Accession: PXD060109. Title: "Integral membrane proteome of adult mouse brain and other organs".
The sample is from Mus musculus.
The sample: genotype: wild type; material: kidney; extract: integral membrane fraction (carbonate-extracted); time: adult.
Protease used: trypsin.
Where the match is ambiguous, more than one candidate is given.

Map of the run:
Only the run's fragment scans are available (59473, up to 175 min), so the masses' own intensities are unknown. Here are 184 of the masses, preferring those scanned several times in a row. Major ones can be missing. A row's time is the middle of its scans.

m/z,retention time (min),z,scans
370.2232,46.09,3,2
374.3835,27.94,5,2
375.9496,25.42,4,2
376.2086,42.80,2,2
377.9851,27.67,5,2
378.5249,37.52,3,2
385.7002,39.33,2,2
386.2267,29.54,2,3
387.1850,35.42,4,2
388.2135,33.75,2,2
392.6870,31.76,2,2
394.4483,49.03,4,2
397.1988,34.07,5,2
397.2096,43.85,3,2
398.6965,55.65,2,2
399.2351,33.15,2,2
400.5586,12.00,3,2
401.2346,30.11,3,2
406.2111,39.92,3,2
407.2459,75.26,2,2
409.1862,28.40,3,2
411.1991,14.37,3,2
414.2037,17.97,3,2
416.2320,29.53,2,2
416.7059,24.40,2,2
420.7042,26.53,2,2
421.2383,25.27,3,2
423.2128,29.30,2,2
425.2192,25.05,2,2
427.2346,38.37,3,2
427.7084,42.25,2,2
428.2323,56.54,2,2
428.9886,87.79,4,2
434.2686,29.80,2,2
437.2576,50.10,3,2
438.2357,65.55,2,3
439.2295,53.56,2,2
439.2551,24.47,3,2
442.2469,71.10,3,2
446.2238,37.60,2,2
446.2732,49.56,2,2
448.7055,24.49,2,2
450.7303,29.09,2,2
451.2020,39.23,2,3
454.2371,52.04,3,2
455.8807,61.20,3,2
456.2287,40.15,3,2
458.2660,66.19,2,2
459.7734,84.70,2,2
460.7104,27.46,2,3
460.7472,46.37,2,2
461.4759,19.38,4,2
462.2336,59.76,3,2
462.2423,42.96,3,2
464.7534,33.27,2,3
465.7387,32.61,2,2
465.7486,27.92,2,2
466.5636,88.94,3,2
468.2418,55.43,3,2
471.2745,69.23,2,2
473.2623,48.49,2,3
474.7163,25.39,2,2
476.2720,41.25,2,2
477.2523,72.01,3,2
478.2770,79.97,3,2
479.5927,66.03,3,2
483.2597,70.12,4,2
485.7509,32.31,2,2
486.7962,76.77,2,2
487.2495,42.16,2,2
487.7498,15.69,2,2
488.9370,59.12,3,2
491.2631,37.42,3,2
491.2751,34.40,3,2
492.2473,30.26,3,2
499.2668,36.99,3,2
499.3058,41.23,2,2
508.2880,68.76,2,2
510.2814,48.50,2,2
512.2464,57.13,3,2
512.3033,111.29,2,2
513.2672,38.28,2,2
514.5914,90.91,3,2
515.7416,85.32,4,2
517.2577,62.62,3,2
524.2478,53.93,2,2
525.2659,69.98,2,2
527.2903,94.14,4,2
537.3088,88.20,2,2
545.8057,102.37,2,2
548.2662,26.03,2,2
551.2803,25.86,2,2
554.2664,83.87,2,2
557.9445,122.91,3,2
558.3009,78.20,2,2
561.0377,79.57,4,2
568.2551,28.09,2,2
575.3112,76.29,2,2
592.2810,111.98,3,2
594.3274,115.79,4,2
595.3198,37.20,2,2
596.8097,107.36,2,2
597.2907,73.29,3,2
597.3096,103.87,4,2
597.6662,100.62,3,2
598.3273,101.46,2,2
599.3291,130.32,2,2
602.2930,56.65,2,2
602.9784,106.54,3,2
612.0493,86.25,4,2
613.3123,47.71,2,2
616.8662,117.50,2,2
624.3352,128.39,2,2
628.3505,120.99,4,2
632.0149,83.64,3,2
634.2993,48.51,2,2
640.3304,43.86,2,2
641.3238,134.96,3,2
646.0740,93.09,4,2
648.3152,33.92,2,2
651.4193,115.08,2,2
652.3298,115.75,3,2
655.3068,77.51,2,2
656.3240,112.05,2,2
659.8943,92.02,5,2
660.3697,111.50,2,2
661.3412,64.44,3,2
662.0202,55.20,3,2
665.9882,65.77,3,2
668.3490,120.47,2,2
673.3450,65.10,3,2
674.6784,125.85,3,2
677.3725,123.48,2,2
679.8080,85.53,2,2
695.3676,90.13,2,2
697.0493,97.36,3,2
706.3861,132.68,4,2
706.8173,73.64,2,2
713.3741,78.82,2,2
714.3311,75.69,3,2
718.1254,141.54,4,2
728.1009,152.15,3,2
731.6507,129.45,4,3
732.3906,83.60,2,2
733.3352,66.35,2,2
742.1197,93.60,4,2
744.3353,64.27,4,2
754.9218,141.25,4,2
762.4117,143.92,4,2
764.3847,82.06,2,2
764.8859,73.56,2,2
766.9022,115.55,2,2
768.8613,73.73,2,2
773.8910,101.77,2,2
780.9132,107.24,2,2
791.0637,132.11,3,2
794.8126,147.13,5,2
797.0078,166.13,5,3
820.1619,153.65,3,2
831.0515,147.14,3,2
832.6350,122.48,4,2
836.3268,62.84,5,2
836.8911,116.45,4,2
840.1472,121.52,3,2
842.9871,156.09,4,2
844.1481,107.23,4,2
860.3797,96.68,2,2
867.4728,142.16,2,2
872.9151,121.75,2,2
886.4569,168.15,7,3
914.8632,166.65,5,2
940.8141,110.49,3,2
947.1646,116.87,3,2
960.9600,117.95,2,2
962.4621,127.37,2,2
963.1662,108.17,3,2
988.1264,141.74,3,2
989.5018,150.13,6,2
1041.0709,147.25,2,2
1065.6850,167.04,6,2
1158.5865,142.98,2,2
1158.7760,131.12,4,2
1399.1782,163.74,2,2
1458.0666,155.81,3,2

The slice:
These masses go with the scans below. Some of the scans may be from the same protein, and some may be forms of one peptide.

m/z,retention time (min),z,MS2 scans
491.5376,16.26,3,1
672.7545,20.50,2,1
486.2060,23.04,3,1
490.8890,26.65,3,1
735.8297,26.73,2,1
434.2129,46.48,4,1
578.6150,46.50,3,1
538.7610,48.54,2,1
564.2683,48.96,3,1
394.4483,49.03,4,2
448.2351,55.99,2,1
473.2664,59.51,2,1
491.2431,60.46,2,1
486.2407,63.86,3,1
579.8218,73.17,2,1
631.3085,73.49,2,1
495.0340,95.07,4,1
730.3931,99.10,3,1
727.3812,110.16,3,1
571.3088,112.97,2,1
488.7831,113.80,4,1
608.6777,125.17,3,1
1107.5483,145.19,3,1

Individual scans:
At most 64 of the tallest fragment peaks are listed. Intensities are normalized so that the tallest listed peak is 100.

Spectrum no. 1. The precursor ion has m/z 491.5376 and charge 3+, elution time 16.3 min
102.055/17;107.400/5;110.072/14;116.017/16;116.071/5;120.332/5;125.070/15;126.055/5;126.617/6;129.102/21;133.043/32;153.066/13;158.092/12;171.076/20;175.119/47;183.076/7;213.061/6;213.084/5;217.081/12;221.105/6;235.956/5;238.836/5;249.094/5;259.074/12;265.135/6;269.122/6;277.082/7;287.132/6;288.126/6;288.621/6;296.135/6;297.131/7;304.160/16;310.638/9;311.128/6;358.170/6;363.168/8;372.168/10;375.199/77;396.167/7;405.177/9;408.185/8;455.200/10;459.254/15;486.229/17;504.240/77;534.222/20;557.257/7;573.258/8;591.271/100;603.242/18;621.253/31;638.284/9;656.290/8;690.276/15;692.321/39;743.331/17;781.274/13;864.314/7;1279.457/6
Fragment matches: y1 = 175.119, y2 = 304.160, y3 = 375.199, y4 = 504.240, y5 = 591.271, y5²⁺ = 296.135, y6 = 692.321, b3 = 405.177, b4 = 534.222, b5 = 621.253, b5²⁺ = 311.128, b6 = 781.274, y1-NH3 = 158.092, y2-NH3 = 287.132, y3-NH3 = 358.170, y4-H2O = 486.229, y5-H2O = 573.258, b5-CH4SO = 557.257, b5-H2O = 603.242, b7-H2O = 864.314, internal ES = 217.081, internal EM[Oxidation]-H2O = 259.074, internal EM[Oxidation] = 277.082, E immonium = 102.055, C(cam) immonium = 133.043
Peptide call: KEM[Oxidation]ESC[Carbamidomethyl]TSEAER
P(correct): 0.99
Could also be: none
From: Proline dehydrogenase 1, mitochondrial (Prodh, Q9WU79)

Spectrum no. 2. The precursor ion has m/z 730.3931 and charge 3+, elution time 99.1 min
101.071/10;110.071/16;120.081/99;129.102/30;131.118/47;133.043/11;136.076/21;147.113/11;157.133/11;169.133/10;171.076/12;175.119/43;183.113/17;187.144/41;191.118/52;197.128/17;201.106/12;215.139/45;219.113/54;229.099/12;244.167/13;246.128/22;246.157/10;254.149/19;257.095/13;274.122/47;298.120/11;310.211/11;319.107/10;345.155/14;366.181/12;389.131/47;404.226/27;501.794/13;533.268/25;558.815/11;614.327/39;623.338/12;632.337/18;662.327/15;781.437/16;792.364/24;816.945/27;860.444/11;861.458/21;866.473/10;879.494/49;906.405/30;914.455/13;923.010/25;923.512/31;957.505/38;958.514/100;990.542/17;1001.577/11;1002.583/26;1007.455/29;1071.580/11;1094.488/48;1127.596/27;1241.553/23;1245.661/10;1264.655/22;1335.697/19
Fragment matches: y1 = 175.119, y2 = 246.157, y8 = 990.542, y9 = 1127.596, y10 = 1264.655, y11 = 1335.697, y13²⁺ = 781.437, y15²⁺ = 879.494, y16²⁺ = 923.010, y17²⁺ = 958.514, b2 = 274.122, b3 = 345.155, b16-NH3²⁺ = 914.455, a2 = 246.128, internal PVL = 310.211, internal C[Carbamidomethyl]AS = 319.107, Q immonium = 101.071, H immonium = 110.071, F immonium = 120.081, C(cam) immonium = 133.043, y16²⁺+i = 923.512
Peptide call: LC[Carbamidomethyl]ASPVLLAHHEQLFQVAR
P(correct): 0.99
Could also be: none
From: Proline dehydrogenase 1, mitochondrial (Prodh, Q9WU79)

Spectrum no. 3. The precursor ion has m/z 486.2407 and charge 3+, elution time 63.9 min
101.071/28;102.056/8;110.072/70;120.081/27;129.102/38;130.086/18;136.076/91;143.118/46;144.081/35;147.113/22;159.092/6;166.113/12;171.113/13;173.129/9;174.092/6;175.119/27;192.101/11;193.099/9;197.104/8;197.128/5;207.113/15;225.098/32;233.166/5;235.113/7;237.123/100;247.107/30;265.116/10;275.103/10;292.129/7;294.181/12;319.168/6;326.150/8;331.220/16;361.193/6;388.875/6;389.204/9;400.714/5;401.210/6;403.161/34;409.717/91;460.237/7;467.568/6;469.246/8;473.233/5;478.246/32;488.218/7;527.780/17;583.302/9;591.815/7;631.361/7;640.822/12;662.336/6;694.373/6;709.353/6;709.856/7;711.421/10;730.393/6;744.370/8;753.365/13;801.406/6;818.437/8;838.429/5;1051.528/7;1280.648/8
Fragment matches: y1 = 175.119, y2 = 331.220, y2²⁺ = 166.113, y6²⁺ = 361.193, y7²⁺ = 409.717, y8²⁺ = 478.246, y9²⁺ = 527.780, y10²⁺ = 591.815, b2 = 275.103, b3 = 403.161, y7-NH3 = 801.406, y7-H2O²⁺ = 400.714, y8-H2O²⁺ = 469.246, y10-NH3²⁺ = 583.302, a2 = 247.107, internal YQ = 292.129, Q immonium = 101.071, H immonium = 110.072, F immonium = 120.081, Y immonium = 136.076
Peptide call: [Gln->pyro-Glu]-QYQVHPAFGDRR
P(correct): 0.99
Could also be: none
From: Proline dehydrogenase 1, mitochondrial (Prodh, Q9WU79)

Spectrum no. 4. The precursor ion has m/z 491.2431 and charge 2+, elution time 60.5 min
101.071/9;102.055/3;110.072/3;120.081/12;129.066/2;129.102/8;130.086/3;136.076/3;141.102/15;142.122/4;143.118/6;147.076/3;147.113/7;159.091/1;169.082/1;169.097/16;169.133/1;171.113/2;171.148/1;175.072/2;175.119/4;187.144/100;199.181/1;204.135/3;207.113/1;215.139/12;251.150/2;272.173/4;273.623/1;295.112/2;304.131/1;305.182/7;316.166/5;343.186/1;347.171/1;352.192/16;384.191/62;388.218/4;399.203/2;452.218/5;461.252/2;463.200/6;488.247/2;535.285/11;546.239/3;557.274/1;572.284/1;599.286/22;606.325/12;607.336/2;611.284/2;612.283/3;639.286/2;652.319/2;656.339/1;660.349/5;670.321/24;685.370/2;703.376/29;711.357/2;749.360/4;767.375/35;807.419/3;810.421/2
Fragment matches: y1 = 147.113, y3 = 461.252, y5 = 660.349, y6 = 807.419, b2 = 175.072, y1-H2O = 129.102, y1-NH3 = 130.086, y4-NH3 = 572.284, b3-H2O = 304.131, a2 = 147.076, Q immonium = 101.071, F immonium = 120.081, W immonium = 159.091
Peptide call: SSFAQWQK
P(correct): 0.90
Could also be: none
From: V-type proton ATPase subunit C 2 (Atp6v1c2, Q99L60)
Apparently also in the isolation window: TIPAFM[Oxidation]TGK, 2+, precursor 491.26. Ions: y2 = 204.135, b2 = 215.139, y3 = 305.182, y4 = 452.218, y5 = 599.286, y6 = 670.321, y7 = 767.375

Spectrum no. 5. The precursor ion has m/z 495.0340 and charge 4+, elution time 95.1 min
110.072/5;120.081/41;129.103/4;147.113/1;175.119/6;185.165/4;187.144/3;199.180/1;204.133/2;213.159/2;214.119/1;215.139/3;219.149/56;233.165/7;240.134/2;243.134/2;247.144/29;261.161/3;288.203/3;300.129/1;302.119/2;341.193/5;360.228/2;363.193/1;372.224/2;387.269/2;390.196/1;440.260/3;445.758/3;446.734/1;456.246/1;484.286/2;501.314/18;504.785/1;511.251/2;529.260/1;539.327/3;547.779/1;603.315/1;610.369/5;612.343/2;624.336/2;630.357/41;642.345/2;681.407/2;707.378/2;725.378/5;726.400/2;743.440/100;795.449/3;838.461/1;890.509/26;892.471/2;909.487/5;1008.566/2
Fragment matches: y1 = 147.113, y2 = 204.133, y3 = 341.193, y4 = 440.260, y5 = 539.327, y6 = 610.369, y7 = 681.407, y8 = 795.449, y9 = 909.487, y10 = 1008.566, y10²⁺ = 504.785, b5 = 529.260, b6 = 642.345, y1-H2O = 129.103, y9-NH3 = 892.471, y9-NH3²⁺ = 446.734, b2-H2O = 240.134, b5-H2O = 511.251, b6-H2O = 624.336, b7-H2O = 725.378, b7-H2O²⁺ = 363.193, b8-H2O = 838.461, H immonium = 110.072
Peptide call: EKVGDITILVNNAAVVHGK
P(correct): 0.90
Could also be: none
From: Short-chain dehydrogenase/reductase 3 (Dhrs3, O88876)
Apparently also in the isolation window: VFLENVIR, 2+, precursor 495.29. Ions: y1 = 175.119, b2 = 247.144, y2 = 288.203, b3 = 360.228, y3 = 387.269, y4 = 501.314, b5 = 603.315, y5 = 630.357, y6 = 743.440, y7 = 890.509

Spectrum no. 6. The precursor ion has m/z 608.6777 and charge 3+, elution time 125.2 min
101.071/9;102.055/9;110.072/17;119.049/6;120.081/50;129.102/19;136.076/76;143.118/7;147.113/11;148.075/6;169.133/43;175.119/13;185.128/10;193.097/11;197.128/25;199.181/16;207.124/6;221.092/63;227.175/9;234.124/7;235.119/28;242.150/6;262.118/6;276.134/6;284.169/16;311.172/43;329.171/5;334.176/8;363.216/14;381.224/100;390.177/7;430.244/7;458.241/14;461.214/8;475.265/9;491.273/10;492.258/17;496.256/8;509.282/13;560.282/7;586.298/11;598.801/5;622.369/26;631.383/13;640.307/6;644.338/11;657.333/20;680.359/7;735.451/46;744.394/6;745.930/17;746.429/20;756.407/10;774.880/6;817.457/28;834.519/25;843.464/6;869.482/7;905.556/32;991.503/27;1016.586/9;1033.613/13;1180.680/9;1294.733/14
Fragment matches: y1 = 147.113, y2 = 284.169, y3 = 381.224, y4 = 509.282, y5 = 622.369, y6 = 735.451, y7 = 834.519, y8 = 905.556, y9 = 1033.613, y10 = 1180.680, y11 = 1294.733, y13²⁺ = 745.930, b2 = 221.092, b3 = 334.176, b6 = 644.338, y1-H2O = 129.102, y3-H2O = 363.216, y4-H2O = 491.273, y4-NH3 = 492.258, y9-NH3 = 1016.586, a2 = 193.097, internal PV-CO = 169.133, internal PV = 197.128, internal LL-CO = 199.181, internal PH-CO = 207.124, internal LL = 227.175, internal NF-CO = 234.124, internal PH = 235.119, internal LQ = 242.150, internal NF = 262.118, internal FQ = 276.134, internal PVN = 311.172, internal NFQ = 390.177, internal PVNF = 458.241, internal NFQA = 461.214, internal PVNFQ = 586.298, internal PVNFQA = 657.333, Q immonium = 101.071, H immonium = 110.072, F immonium = 120.081, Y immonium = 136.076, y13²⁺+i = 746.429
Peptide call: YGLPVNFQAVLLQPHK
P(correct): 0.99
Could also be: none
From: V-type proton ATPase subunit C 2 (Atp6v1c2, Q99L60)

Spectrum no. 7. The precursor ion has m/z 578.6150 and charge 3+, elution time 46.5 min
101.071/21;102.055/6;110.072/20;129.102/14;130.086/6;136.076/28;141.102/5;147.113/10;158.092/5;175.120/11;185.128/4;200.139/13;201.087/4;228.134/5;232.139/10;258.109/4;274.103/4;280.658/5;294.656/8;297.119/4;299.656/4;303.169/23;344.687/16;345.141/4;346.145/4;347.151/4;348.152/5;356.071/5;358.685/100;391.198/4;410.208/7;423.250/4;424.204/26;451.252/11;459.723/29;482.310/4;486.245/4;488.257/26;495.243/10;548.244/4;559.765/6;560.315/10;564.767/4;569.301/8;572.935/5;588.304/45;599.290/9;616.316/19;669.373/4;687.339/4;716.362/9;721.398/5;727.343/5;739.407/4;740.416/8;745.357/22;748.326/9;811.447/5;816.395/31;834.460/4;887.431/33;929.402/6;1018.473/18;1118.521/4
Fragment matches: y1 = 175.120, y2 = 232.139, y5 = 488.257, y6 = 616.316, y7 = 745.357, y8 = 816.395, y9 = 887.431, y10 = 1018.473, b4 = 588.304, b4²⁺ = 294.656, b5 = 716.362, b5²⁺ = 358.685, b6²⁺ = 424.204, b7²⁺ = 459.723, b8²⁺ = 495.243, b9 = 1118.521, b9²⁺ = 559.765, y1-NH3 = 158.092, y6-NH3 = 599.290, y7-H2O = 727.343, y11-H2O²⁺ = 564.767, a3 = 423.250, p-NH3³⁺ = 572.935, internal AE = 201.087, internal EQ = 258.109, Q immonium = 101.071, E immonium = 102.055, H immonium = 110.072
Peptide call: RFFHQMAAEQGQAGR
P(correct): 0.99
Could also be: none
From: Proline dehydrogenase 1, mitochondrial (Prodh, Q9WU79)

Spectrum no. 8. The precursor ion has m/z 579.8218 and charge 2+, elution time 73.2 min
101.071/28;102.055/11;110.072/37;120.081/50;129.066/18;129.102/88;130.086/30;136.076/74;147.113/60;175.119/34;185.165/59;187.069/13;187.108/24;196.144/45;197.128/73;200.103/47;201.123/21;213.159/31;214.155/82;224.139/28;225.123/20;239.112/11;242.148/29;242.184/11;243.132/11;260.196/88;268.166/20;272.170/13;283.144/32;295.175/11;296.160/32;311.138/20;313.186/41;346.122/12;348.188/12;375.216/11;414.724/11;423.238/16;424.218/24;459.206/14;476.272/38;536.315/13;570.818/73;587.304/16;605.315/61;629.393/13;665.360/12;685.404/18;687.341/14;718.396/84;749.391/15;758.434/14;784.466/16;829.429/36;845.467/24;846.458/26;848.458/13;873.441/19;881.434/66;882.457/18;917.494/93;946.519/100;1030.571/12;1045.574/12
Fragment matches: y1 = 147.113, y2 = 260.196, y4 = 476.272, y5 = 605.315, y6 = 718.396, y7 = 846.458, y8 = 917.494, y9 = 1030.571, b2 = 242.148, b3 = 313.186, y1-H2O = 129.102, y1-NH3 = 130.086, y2-H2O = 242.184, y5-H2O = 587.304, y7-NH3 = 829.429, y7-H2O²⁺ = 414.724, b2-H2O = 224.139, b2-NH3 = 225.123, b3-H2O = 295.175, b3-NH3 = 296.160, b4-H2O = 423.238, b4-NH3 = 424.218, b5-H2O = 536.315, b6-H2O = 665.360, b8-H2O = 881.434, a1 = 101.071, a2 = 214.155, p-H2O²⁺ = 570.818, internal AQ = 200.103, internal IE = 243.132, internal ETD = 346.122, internal IETD = 459.206, E immonium = 102.055
Peptide call: QLAQIETDLK
P(correct): 0.99
Could also be: none
From: V-type proton ATPase subunit C 2 (Atp6v1c2, Q99L60)

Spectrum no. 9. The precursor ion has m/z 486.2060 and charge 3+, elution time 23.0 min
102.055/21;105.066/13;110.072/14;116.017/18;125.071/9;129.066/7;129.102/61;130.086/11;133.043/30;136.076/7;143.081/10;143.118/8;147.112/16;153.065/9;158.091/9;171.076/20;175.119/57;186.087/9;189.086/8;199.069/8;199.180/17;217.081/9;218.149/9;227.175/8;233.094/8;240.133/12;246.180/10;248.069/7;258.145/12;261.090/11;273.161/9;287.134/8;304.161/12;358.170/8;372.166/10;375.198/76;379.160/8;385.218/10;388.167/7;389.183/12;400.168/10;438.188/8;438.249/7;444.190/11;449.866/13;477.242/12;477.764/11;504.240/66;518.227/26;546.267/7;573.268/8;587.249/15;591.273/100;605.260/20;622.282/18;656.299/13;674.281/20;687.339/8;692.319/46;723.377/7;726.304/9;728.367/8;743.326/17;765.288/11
Against scan 1, this peptide measures about 15.99 Da lighter. Shared peaks include that scan's y1, y2, y3, y4, y5 and y6. Moved by the same mass: scan 1's b3 to 389.183, b4 to 518.227, b5 to 605.260, b6 to 765.288.
Fragment matches: y1 = 175.119, y2 = 304.161, y3 = 375.198, y4 = 504.240, y5 = 591.273, y6 = 692.319, b2 = 258.145, b3 = 389.183, b4 = 518.227, b5 = 605.260, b6 = 765.288, y1-NH3 = 158.091, y2-NH3 = 287.134, y3-NH3 = 358.170, y5-H2O = 573.268, b2-H2O = 240.133, b5-H2O = 587.249, internal TS-H2O = 171.076, internal TS = 189.086, internal ES-H2O = 199.069, internal ES = 217.081, internal EM-CO = 233.094, internal SC[Carbamidomethyl] = 248.069, internal EM = 261.090, E immonium = 102.055, C(cam) immonium = 133.043
Peptide call: KEMESC[Carbamidomethyl]TSEAER
P(correct): 0.99
Could also be: none
From: Proline dehydrogenase 1, mitochondrial (Prodh, Q9WU79)

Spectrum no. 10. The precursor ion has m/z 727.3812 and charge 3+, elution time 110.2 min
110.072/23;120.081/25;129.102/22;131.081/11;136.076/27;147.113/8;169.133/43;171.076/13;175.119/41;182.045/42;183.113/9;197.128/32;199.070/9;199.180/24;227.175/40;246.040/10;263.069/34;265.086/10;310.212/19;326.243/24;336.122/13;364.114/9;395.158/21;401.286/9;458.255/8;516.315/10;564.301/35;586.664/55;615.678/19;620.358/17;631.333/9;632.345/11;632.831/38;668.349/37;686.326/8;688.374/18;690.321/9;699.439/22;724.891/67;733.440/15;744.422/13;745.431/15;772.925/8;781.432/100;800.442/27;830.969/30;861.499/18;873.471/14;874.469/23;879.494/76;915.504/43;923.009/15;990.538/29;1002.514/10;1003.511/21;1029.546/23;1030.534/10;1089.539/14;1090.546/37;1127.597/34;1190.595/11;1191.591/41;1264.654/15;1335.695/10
Compared with scan 2, the neutral mass is about 9.04 Da lighter. Recurring here: scan 2's y1, y8, y9, y10, y11, y13²⁺, y15²⁺ and y16²⁺. Moved by the same mass: scan 2's b2 to 265.086, b3 to 336.122.
Fragment matches: y1 = 175.119, y5 = 620.358, y6 = 733.440, y7 = 861.499, y8 = 990.538, y9 = 1127.597, y9²⁺ = 564.301, y10 = 1264.654, y10²⁺ = 632.831, y11 = 1335.695, y11²⁺ = 668.349, y12²⁺ = 724.891, y13²⁺ = 781.432, y14²⁺ = 830.969, y15²⁺ = 879.494, y16²⁺ = 923.009, y16³⁺ = 615.678, b2 = 265.086, b3 = 336.122, b11 = 1190.595, b18²⁺ = 1003.511, y13-NH3²⁺ = 772.925, internal PV-CO = 169.133, internal PV = 197.128, internal LL-CO = 199.180, internal LL = 227.175, internal PVL = 310.212, internal VLL = 326.243, H immonium = 110.072, F immonium = 120.081
Peptide call: LC[Trioxidation]ASPVLLAHHEQLFQVAR
P(correct): 0.90
Could also be: none
From: Proline dehydrogenase 1, mitochondrial (Prodh, Q9WU79)

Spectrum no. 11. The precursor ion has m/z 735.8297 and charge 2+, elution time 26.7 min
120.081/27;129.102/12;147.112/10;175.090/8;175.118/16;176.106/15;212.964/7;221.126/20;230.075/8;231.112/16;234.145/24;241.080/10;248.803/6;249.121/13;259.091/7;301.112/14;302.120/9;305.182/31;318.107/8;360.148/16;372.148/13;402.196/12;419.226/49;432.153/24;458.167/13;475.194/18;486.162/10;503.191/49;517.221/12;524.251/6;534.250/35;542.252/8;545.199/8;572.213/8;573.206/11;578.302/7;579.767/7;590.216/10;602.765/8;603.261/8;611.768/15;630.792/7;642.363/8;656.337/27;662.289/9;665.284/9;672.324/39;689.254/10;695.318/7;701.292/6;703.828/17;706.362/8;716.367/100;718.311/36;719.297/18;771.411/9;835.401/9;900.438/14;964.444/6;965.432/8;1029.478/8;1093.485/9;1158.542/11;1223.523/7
Fragment matches: y1 = 175.118, y4 = 578.302, y5 = 706.362, y6 = 835.401, y7 = 964.444, y8 = 1093.485, y9²⁺ = 611.768, y10²⁺ = 662.289, b2 = 249.121, y5-CH4SO = 642.363, y9-CH4SO²⁺ = 579.767, y9-H2O²⁺ = 602.765, y9-NH3²⁺ = 603.261, b2-H2O = 231.112, b3-H2O = 360.148, a2 = 221.126, p-CH4SO²⁺ = 703.828, F immonium = 120.081
Peptide call: FTEEEEQQM[Oxidation]KR
P(correct): 0.99
Could also be: none
From: Proline dehydrogenase 1, mitochondrial (Prodh, Q9WU79)

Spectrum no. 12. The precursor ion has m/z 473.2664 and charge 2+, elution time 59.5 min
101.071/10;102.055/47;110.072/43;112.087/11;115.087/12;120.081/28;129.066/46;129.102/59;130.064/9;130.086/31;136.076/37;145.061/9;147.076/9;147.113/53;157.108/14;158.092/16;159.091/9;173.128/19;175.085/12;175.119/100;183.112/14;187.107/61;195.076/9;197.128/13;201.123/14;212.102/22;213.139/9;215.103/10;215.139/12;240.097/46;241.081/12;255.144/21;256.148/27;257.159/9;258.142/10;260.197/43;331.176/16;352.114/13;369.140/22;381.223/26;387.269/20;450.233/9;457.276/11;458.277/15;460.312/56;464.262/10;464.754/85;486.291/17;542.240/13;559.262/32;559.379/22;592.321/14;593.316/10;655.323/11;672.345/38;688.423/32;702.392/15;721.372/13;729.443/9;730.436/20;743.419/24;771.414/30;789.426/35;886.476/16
Fragment matches: y1 = 175.119, y3 = 387.269, y5 = 702.392, y6 = 789.426, b4 = 559.262, b5 = 672.345, b6 = 771.414, y1-H2O = 157.108, y1-NH3 = 158.092, y2-NH3 = 257.159, b4-NH3 = 542.240, b5-NH3 = 655.323, a6 = 743.419, p-H2O²⁺ = 464.262, p-NH3²⁺ = 464.754, E immonium = 102.055, R-NH3 immonium = 112.087, W immonium = 159.091
Peptide call: RSWELVR
P(correct): 0.85
Could also be: none
From: Proline dehydrogenase 1, mitochondrial (Prodh, Q9WU79)

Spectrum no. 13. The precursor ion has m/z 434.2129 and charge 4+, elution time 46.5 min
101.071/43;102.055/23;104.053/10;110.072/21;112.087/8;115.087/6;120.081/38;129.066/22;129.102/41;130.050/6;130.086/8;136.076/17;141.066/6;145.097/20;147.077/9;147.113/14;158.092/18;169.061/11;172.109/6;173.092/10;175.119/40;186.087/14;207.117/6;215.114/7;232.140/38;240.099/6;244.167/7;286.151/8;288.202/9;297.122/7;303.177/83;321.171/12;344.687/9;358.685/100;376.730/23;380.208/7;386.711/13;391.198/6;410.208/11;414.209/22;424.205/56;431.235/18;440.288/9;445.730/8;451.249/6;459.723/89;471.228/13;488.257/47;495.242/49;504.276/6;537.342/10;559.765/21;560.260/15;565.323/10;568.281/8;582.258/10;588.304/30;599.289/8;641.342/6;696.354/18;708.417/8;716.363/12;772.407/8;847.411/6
Same neutral mass as scan 7, at another charge and at about the same time. Shared peaks include that scan's b5²⁺, b6²⁺, b7²⁺, b8²⁺, b9²⁺, y1, y2 and y5.
Fragment matches: y1 = 175.119, y2 = 232.140, y3 = 303.177, y4 = 431.235, y5 = 488.257, b3 = 451.249, b4 = 588.304, b5 = 716.363, b5²⁺ = 358.685, b6²⁺ = 424.205, b7²⁺ = 459.723, b8²⁺ = 495.242, b9²⁺ = 559.765, y1-NH3 = 158.092, y2-NH3 = 215.114, y3-NH3 = 286.151, y4-NH3 = 414.209, y5-NH3 = 471.228, y6-NH3 = 599.289, internal AG = 129.066, internal QG = 186.087, internal FFHQ = 560.260, Q immonium = 101.071, E immonium = 102.055, M immonium = 104.053, H immonium = 110.072, R-NH3 immonium = 112.087, F immonium = 120.081
Peptide call: RFFHQMAAEQGQAGR
P(correct): 0.99
Could also be: none
From: Proline dehydrogenase 1, mitochondrial (Prodh, Q9WU79)

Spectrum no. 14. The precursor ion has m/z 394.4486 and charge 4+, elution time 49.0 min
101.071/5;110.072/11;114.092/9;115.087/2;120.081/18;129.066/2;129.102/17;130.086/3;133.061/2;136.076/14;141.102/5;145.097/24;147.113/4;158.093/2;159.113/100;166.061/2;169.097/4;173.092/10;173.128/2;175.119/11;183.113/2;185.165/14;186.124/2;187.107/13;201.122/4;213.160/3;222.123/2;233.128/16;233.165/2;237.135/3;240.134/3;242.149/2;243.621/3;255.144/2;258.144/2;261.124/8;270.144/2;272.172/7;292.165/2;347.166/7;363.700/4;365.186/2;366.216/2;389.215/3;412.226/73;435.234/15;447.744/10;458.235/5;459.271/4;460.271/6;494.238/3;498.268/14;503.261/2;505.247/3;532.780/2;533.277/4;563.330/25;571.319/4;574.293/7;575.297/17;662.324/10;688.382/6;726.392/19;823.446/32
Fragment matches: y1 = 175.119, y3 = 347.166, y4 = 494.238, y6 = 662.324, b2 = 258.144, y1-NH3 = 158.093, y9-NH3²⁺ = 505.247, b2-H2O = 240.134, Q immonium = 101.071, H immonium = 110.072, F immonium = 120.081, Y immonium = 136.076
Peptide call: EKQYQVHPAFGDR
P(correct): 0.90
Could also be: none
From: Proline dehydrogenase 1, mitochondrial (Prodh, Q9WU79)
Apparently also in the isolation window: SVTAPYKYPR, 3+, precursor 394.55. Ions: b2 = 187.107, y2 = 272.172, y3 = 435.234, y4 = 563.330, y5 = 726.392, y6 = 823.446

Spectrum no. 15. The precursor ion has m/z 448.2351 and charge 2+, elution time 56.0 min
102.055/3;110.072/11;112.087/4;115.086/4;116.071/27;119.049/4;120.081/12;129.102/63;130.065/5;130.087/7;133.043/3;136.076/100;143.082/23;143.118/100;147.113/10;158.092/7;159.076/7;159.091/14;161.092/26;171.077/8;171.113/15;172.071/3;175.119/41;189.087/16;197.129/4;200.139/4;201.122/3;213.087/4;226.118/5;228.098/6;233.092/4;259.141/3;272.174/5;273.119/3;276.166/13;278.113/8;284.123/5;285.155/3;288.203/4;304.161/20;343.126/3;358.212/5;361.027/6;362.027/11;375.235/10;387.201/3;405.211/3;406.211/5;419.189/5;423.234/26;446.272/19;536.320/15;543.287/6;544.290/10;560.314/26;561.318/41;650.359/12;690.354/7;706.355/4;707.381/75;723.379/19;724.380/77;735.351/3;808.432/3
Fragment matches: y1 = 175.119, y2 = 276.166, y3 = 423.234, y4 = 536.320, y5 = 650.359, y6 = 707.381, y7 = 808.432, b2 = 189.087, y1-NH3 = 158.092, y2-NH3 = 259.141, y3-NH3 = 406.211, y6-NH3 = 690.354, b2-H2O = 171.077, b3-H2O = 228.098, b4-NH3 = 343.126, a2 = 161.092, internal TGN = 273.119, internal GNL = 285.155, R-NH3 immonium = 112.087, F immonium = 120.081
Peptide call: STGNLFTR
P(correct): 0.99
Could also be: none
From: V-type proton ATPase subunit C 2 (Atp6v1c2, Q99L60)

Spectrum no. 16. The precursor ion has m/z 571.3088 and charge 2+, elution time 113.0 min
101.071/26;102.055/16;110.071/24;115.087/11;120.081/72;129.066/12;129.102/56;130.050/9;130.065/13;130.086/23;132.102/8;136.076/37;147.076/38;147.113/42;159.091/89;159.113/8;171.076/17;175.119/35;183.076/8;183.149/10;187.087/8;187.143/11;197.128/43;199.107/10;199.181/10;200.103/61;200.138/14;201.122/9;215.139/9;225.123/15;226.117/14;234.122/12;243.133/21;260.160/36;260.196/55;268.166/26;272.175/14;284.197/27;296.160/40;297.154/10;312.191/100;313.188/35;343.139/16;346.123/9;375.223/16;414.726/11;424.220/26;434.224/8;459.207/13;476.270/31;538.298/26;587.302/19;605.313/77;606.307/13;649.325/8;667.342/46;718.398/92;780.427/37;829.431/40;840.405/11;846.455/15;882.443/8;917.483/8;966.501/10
Relative to scan 8, the neutral mass is about 17.03 Da lighter. Recurring here: scan 8's y1, y2, y4, y5, y6, y7 and y8. Shifted by that mass: scan 8's b2 to 225.123, b3 to 296.160.
Fragment matches: y1 = 147.113, y2 = 260.196, y3 = 375.223, y4 = 476.270, y5 = 605.313, y6 = 718.398, y7 = 846.455, y8 = 917.483, b2 = 225.123, b3 = 296.160, b4 = 424.220, y1-H2O = 129.102, y1-NH3 = 130.086, y5-H2O = 587.302, y7-NH3 = 829.431, y7-H2O²⁺ = 414.726, a2 = 197.128, a3 = 268.166, internal LAQ = 313.188, internal ETD = 346.123, internal IETD = 459.207, Q immonium = 101.071, E immonium = 102.055
Peptide call: [Gln->pyro-Glu]-QLAQIETDLK
P(correct): 0.99
Could also be: none
From: V-type proton ATPase subunit C 2 (Atp6v1c2, Q99L60)

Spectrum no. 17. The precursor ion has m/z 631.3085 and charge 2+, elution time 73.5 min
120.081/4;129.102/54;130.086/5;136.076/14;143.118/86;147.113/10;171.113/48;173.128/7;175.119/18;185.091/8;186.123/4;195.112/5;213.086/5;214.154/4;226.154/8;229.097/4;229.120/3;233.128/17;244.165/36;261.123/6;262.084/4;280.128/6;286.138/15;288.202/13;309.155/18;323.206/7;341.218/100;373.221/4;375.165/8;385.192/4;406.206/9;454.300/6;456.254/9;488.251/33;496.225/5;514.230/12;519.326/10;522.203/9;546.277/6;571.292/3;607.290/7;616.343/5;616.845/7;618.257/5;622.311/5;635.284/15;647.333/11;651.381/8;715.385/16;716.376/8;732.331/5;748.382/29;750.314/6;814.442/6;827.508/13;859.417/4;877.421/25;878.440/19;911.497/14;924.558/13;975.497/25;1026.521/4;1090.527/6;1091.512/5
Fragment matches: y1 = 175.119, y2 = 288.202, y5 = 647.333, y6 = 748.382, y7 = 877.421, b3 = 385.192, b4 = 514.230, y7-H2O = 859.417, b4-H2O = 496.225, a2 = 229.097
Peptide call: C[Pyro-carbamidomethyl]LKETTEEIR
P(correct): 0.40
Could also be: none
From: Short-chain dehydrogenase/reductase 3 (Dhrs3, O88876), if the peptide is right

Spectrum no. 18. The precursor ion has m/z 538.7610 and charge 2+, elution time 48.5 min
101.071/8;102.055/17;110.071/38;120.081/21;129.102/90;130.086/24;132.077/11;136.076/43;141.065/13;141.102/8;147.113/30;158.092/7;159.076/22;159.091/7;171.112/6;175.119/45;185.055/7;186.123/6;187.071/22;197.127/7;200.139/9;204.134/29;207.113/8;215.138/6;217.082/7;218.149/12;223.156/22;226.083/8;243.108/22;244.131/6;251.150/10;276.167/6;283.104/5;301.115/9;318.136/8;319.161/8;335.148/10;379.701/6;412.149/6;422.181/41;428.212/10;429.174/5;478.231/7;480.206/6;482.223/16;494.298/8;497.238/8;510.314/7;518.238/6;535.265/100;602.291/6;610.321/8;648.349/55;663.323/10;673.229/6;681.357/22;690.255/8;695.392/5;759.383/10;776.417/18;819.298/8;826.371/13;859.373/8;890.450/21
Fragment matches: y1 = 175.119, y2 = 335.148, y3 = 422.181, y4 = 535.265, y5 = 648.349, y7 = 890.450, b2 = 187.071, b3 = 301.115, b4 = 429.174, y1-NH3 = 158.092, y4-NH3 = 518.238, y6-NH3 = 759.383, y6-H2O²⁺ = 379.701, b3-H2O = 283.104, b4-NH3 = 412.149, a2 = 159.076, Q immonium = 101.071, E immonium = 102.055
Peptide call: GENQILSC[Carbamidomethyl]R
P(correct): 0.99
Could also be: none
From: Urea transporter 1 (Slc14a1, Q8VHL0)
Apparently also in the isolation window: KDDTDDEIAKYDGK, 3+, precursor 538.25. Ions: y1 = 147.113, y2 = 204.134, b2 = 244.131, y3 = 319.161, y4 = 482.223, y5 = 610.321, y6 = 681.357, b6 = 690.255, b7 = 819.298

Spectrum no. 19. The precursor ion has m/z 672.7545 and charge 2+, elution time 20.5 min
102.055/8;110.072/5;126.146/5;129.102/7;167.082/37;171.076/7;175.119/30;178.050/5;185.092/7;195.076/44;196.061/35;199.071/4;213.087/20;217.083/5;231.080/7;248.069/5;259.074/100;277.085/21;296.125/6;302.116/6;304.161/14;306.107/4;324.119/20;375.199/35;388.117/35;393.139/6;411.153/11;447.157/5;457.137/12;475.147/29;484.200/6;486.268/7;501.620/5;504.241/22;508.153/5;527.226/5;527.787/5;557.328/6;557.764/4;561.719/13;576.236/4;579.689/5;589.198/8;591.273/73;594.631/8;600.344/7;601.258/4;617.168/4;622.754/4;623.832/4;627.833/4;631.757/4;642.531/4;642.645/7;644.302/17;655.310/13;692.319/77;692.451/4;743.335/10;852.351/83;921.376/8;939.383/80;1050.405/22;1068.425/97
Relative to scan 1, this peptide measures about 128.10 Da lighter. Shared peaks include scan 1's y1, y2, y3, y4, y5 and y6. Moved by the same mass: that scan's b3 to 277.085 (b2 here).
Fragment matches: y1 = 175.119, y2 = 304.161, y3 = 375.199, y4 = 504.241, y5 = 591.273, y6 = 692.319, y7 = 852.351, y8 = 939.383, y9 = 1068.425, b2 = 277.085, y8-H2O = 921.376, y9-H2O = 1050.405, b2-CH4SO = 213.087, b2-H2O = 259.074, b3-H2O = 388.117, b4-H2O = 475.147, a1 = 102.055, internal ES-H2O = 199.071, internal ES = 217.083, internal SC[Carbamidomethyl] = 248.069
Peptide call: EM[Oxidation]ESC[Carbamidomethyl]TSEAER
P(correct): 0.99
Could also be: none
From: Proline dehydrogenase 1, mitochondrial (Prodh, Q9WU79)

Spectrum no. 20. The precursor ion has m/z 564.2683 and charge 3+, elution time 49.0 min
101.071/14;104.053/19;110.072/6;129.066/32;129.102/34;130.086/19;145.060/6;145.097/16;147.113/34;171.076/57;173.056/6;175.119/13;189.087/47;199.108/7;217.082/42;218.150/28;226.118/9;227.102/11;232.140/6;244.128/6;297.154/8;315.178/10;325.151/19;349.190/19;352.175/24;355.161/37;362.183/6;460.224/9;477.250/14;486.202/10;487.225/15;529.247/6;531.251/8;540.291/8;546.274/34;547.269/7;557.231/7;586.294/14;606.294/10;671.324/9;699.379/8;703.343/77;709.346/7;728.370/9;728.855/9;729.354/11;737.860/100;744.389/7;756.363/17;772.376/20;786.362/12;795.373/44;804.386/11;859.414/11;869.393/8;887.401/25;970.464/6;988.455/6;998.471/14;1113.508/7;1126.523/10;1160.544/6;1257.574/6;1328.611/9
Fragment matches: y1 = 147.113, y2 = 218.150, y3 = 349.190, y4 = 477.250, y5 = 606.294, y6 = 703.343, y6²⁺ = 352.175, y7 = 804.386, y10 = 1160.544, y12²⁺ = 709.346, y13²⁺ = 737.860, y14²⁺ = 795.373, b2 = 217.082, b5 = 531.251, b7 = 756.363, b8 = 887.401, b9 = 988.455, y1-H2O = 129.102, y1-NH3 = 130.086, y4-NH3 = 460.224, y13-H2O²⁺ = 728.855, y13-NH3²⁺ = 729.354, y14-H2O²⁺ = 786.362, b8-H2O = 869.393, a2 = 189.087, a7 = 728.370, a8 = 859.414, internal N[Deamidated]G-CO = 145.060, internal N[Deamidated]G = 173.056, internal TP = 199.108, internal PQ = 226.118, internal PE = 227.102, internal GTR = 315.178, internal PEQ = 355.161, internal PEQM = 486.202, Q immonium = 101.071, M immonium = 104.053
Peptide call: TN[Deamidated]GTRPQMTPEQMAK
P(correct): 0.99
Could also be: none
From: Unconventional myosin-VI (Myo6, V9GX76)

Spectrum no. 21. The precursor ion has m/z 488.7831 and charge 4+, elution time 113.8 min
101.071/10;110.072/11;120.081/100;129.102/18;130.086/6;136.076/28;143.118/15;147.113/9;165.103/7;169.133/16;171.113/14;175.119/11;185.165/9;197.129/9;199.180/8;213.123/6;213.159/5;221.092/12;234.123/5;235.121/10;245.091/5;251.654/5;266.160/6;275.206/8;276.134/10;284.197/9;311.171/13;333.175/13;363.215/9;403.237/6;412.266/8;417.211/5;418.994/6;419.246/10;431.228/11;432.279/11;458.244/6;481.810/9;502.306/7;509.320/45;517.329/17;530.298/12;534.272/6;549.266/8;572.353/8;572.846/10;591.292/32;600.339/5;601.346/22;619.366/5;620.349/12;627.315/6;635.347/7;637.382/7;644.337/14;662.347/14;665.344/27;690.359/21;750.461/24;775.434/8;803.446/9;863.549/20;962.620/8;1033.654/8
Relative to scan 6, this peptide measures about 128.09 Da heavier. Shared peaks include that scan's b2, b6 and y1. Shifted by that mass: scan 6's y2 to 412.266 (y3 here), y3 to 509.320 (y4 here), y4 to 637.382 (y5 here), y5 to 750.461 (y6 here), y6 to 863.549 (y7 here).
Fragment matches: y1 = 147.113, y2 = 275.206, y3 = 412.266, y4 = 509.320, y5 = 637.382, y6 = 750.461, y7 = 863.549, y7²⁺ = 432.279, y8 = 962.620, y8²⁺ = 481.810, y9 = 1033.654, y9²⁺ = 517.329, b2 = 221.092, b4 = 431.228, b5 = 530.298, b6 = 644.337, y1-H2O = 129.102, y1-NH3 = 130.086, y5-NH3 = 620.349, y10-NH3²⁺ = 572.846, b6-NH3 = 627.315, a5 = 502.306, internal GL-CO = 143.118, internal PV-CO = 169.133, internal GL = 171.113, internal VL-CO = 185.165, internal PV = 197.129, internal VL = 213.159, internal PH = 235.121, internal HK = 266.160, internal FQ = 276.134, internal AVL = 284.197, internal PVN = 311.171, internal PHK = 363.215, Q immonium = 101.071, H immonium = 110.072, F immonium = 120.081, Y immonium = 136.076
Peptide call: YGLPVNFQAVLLQPHKK
P(correct): 0.99
Could also be: none
From: V-type proton ATPase subunit C 2 (Atp6v1c2, Q99L60)

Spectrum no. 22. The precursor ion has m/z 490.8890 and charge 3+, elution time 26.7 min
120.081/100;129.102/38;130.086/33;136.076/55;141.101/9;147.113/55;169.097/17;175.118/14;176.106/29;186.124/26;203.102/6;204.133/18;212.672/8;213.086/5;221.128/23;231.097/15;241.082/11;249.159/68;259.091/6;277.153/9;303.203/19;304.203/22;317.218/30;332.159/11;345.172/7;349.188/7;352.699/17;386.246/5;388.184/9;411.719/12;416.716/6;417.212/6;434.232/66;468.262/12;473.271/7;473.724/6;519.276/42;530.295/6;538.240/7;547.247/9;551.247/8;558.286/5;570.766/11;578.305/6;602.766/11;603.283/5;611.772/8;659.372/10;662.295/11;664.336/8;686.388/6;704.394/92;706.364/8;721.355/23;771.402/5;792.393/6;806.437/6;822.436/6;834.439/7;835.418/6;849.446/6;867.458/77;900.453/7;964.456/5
The same neutral mass as scan 11, at another charge and at about the same time. Shared peaks include that scan's y1, y4, y5, y6, y7, y9²⁺ and y10²⁺.
Fragment matches: y1 = 175.118, y4 = 578.305, y5 = 706.364, y6 = 835.418, y7 = 964.456, y8²⁺ = 547.247, y9²⁺ = 611.772, y10²⁺ = 662.295, y5-NH3²⁺ = 345.172, y7-CH4SO = 900.453, y7-H2O²⁺ = 473.724, y8-H2O²⁺ = 538.240, y9-H2O²⁺ = 602.766, a2 = 221.128, F immonium = 120.081
Peptide call: FTEEEEQQM[Oxidation]KR
P(correct): 0.99
Could also be: none
From: Proline dehydrogenase 1, mitochondrial (Prodh, Q9WU79)

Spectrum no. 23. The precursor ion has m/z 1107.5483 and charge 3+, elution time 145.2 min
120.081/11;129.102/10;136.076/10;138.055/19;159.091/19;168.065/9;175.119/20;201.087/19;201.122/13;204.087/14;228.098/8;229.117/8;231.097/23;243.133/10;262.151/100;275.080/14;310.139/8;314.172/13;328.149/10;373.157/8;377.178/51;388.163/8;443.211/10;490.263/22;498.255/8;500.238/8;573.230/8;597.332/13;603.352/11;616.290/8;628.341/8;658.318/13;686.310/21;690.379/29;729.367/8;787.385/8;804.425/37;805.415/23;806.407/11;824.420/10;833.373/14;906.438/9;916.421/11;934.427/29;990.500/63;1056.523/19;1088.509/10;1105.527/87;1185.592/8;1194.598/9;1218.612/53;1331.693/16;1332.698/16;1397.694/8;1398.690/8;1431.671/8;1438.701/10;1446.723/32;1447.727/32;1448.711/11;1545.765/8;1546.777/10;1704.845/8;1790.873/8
Fragment matches: y1 = 175.119, y2 = 262.151, y3 = 377.178, y4 = 490.263, y5 = 603.352, y6 = 690.379, y7 = 804.425, y8 = 990.500, y9 = 1105.527, y10 = 1218.612, y11 = 1331.693, y12 = 1446.723, y16 = 1790.873, b2 = 201.087, b3 = 314.172, b4 = 443.211, b5 = 500.238, b6 = 686.310, b7 = 833.373, b8 = 934.427, b13 = 1431.671, y7-NH3 = 787.385, y9-NH3 = 1088.509, y22-NH3²⁺ = 1185.592, b8-H2O = 916.421, a6 = 658.318, a8 = 906.438, internal TV = 201.122, internal DL = 229.117, internal ET = 231.097, internal EI = 243.133, internal TPE-H2O = 310.139, internal TPE = 328.149, internal WNS = 388.163, internal PETLG = 498.255, F immonium = 120.081, W immonium = 159.091, y11+i = 1332.698, y12+i = 1447.727
Peptide call: AEIEGWFTPETLGVSGTVDLLDWNSLIDSR
P(correct): 0.99
Could also be: none
From: Proline dehydrogenase 1, mitochondrial (Prodh, Q9WU79)

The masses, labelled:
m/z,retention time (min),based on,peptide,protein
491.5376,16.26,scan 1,KEM[Oxidation]ESC[Carbamidomethyl]TSEAER,Prodh
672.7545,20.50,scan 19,EM[Oxidation]ESC[Carbamidomethyl]TSEAER,Prodh
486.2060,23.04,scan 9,KEMESC[Carbamidomethyl]TSEAER,Prodh
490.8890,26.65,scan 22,FTEEEEQQM[Oxidation]KR,Prodh
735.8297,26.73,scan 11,FTEEEEQQM[Oxidation]KR,Prodh
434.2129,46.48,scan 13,RFFHQMAAEQGQAGR,Prodh
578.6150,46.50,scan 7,RFFHQMAAEQGQAGR,Prodh
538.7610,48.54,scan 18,GENQILSC[Carbamidomethyl]R,Slc14a1
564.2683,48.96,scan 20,TN[Deamidated]GTRPQMTPEQMAK,Myo6
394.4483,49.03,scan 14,EKQYQVHPAFGDR,Prodh
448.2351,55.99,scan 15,STGNLFTR,Atp6v1c2
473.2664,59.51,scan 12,RSWELVR,Prodh
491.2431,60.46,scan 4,SSFAQWQK,Atp6v1c2
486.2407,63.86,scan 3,[Gln->pyro-Glu]-QYQVHPAFGDRR,Prodh
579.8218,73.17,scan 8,QLAQIETDLK,Atp6v1c2
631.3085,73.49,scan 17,C[Pyro-carbamidomethyl]LKETTEEIR (only a guess),"Dhrs3, if the peptide is right"
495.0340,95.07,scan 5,EKVGDITILVNNAAVVHGK,Dhrs3
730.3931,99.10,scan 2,LC[Carbamidomethyl]ASPVLLAHHEQLFQVAR,Prodh
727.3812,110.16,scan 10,LC[Trioxidation]ASPVLLAHHEQLFQVAR,Prodh
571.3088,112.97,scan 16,[Gln->pyro-Glu]-QLAQIETDLK,Atp6v1c2
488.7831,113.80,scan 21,YGLPVNFQAVLLQPHKK,Atp6v1c2
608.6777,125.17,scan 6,YGLPVNFQAVLLQPHK,Atp6v1c2
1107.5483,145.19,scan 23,AEIEGWFTPETLGVSGTVDLLDWNSLIDSR,Prodh

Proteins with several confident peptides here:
- Scans 1, 2, 3, 7, 9, 10, 11, 12, 13, 14, 19, 22 and 23: 9 peptides of Proline dehydrogenase 1, mitochondrial (Prodh, Q9WU79). These scans cover residues 65-71, 78-96, 157-168, 177-190, 255-269, 294-323 and 347-357 of its 599 residues.
- Scans 4, 6, 8, 15, 16 and 21: 5 peptides of V-type proton ATPase subunit C 2 (Atp6v1c2, Q99L60). These scans cover residues 127-136, 156-163, 191-198 and 355-371 of its 427 residues.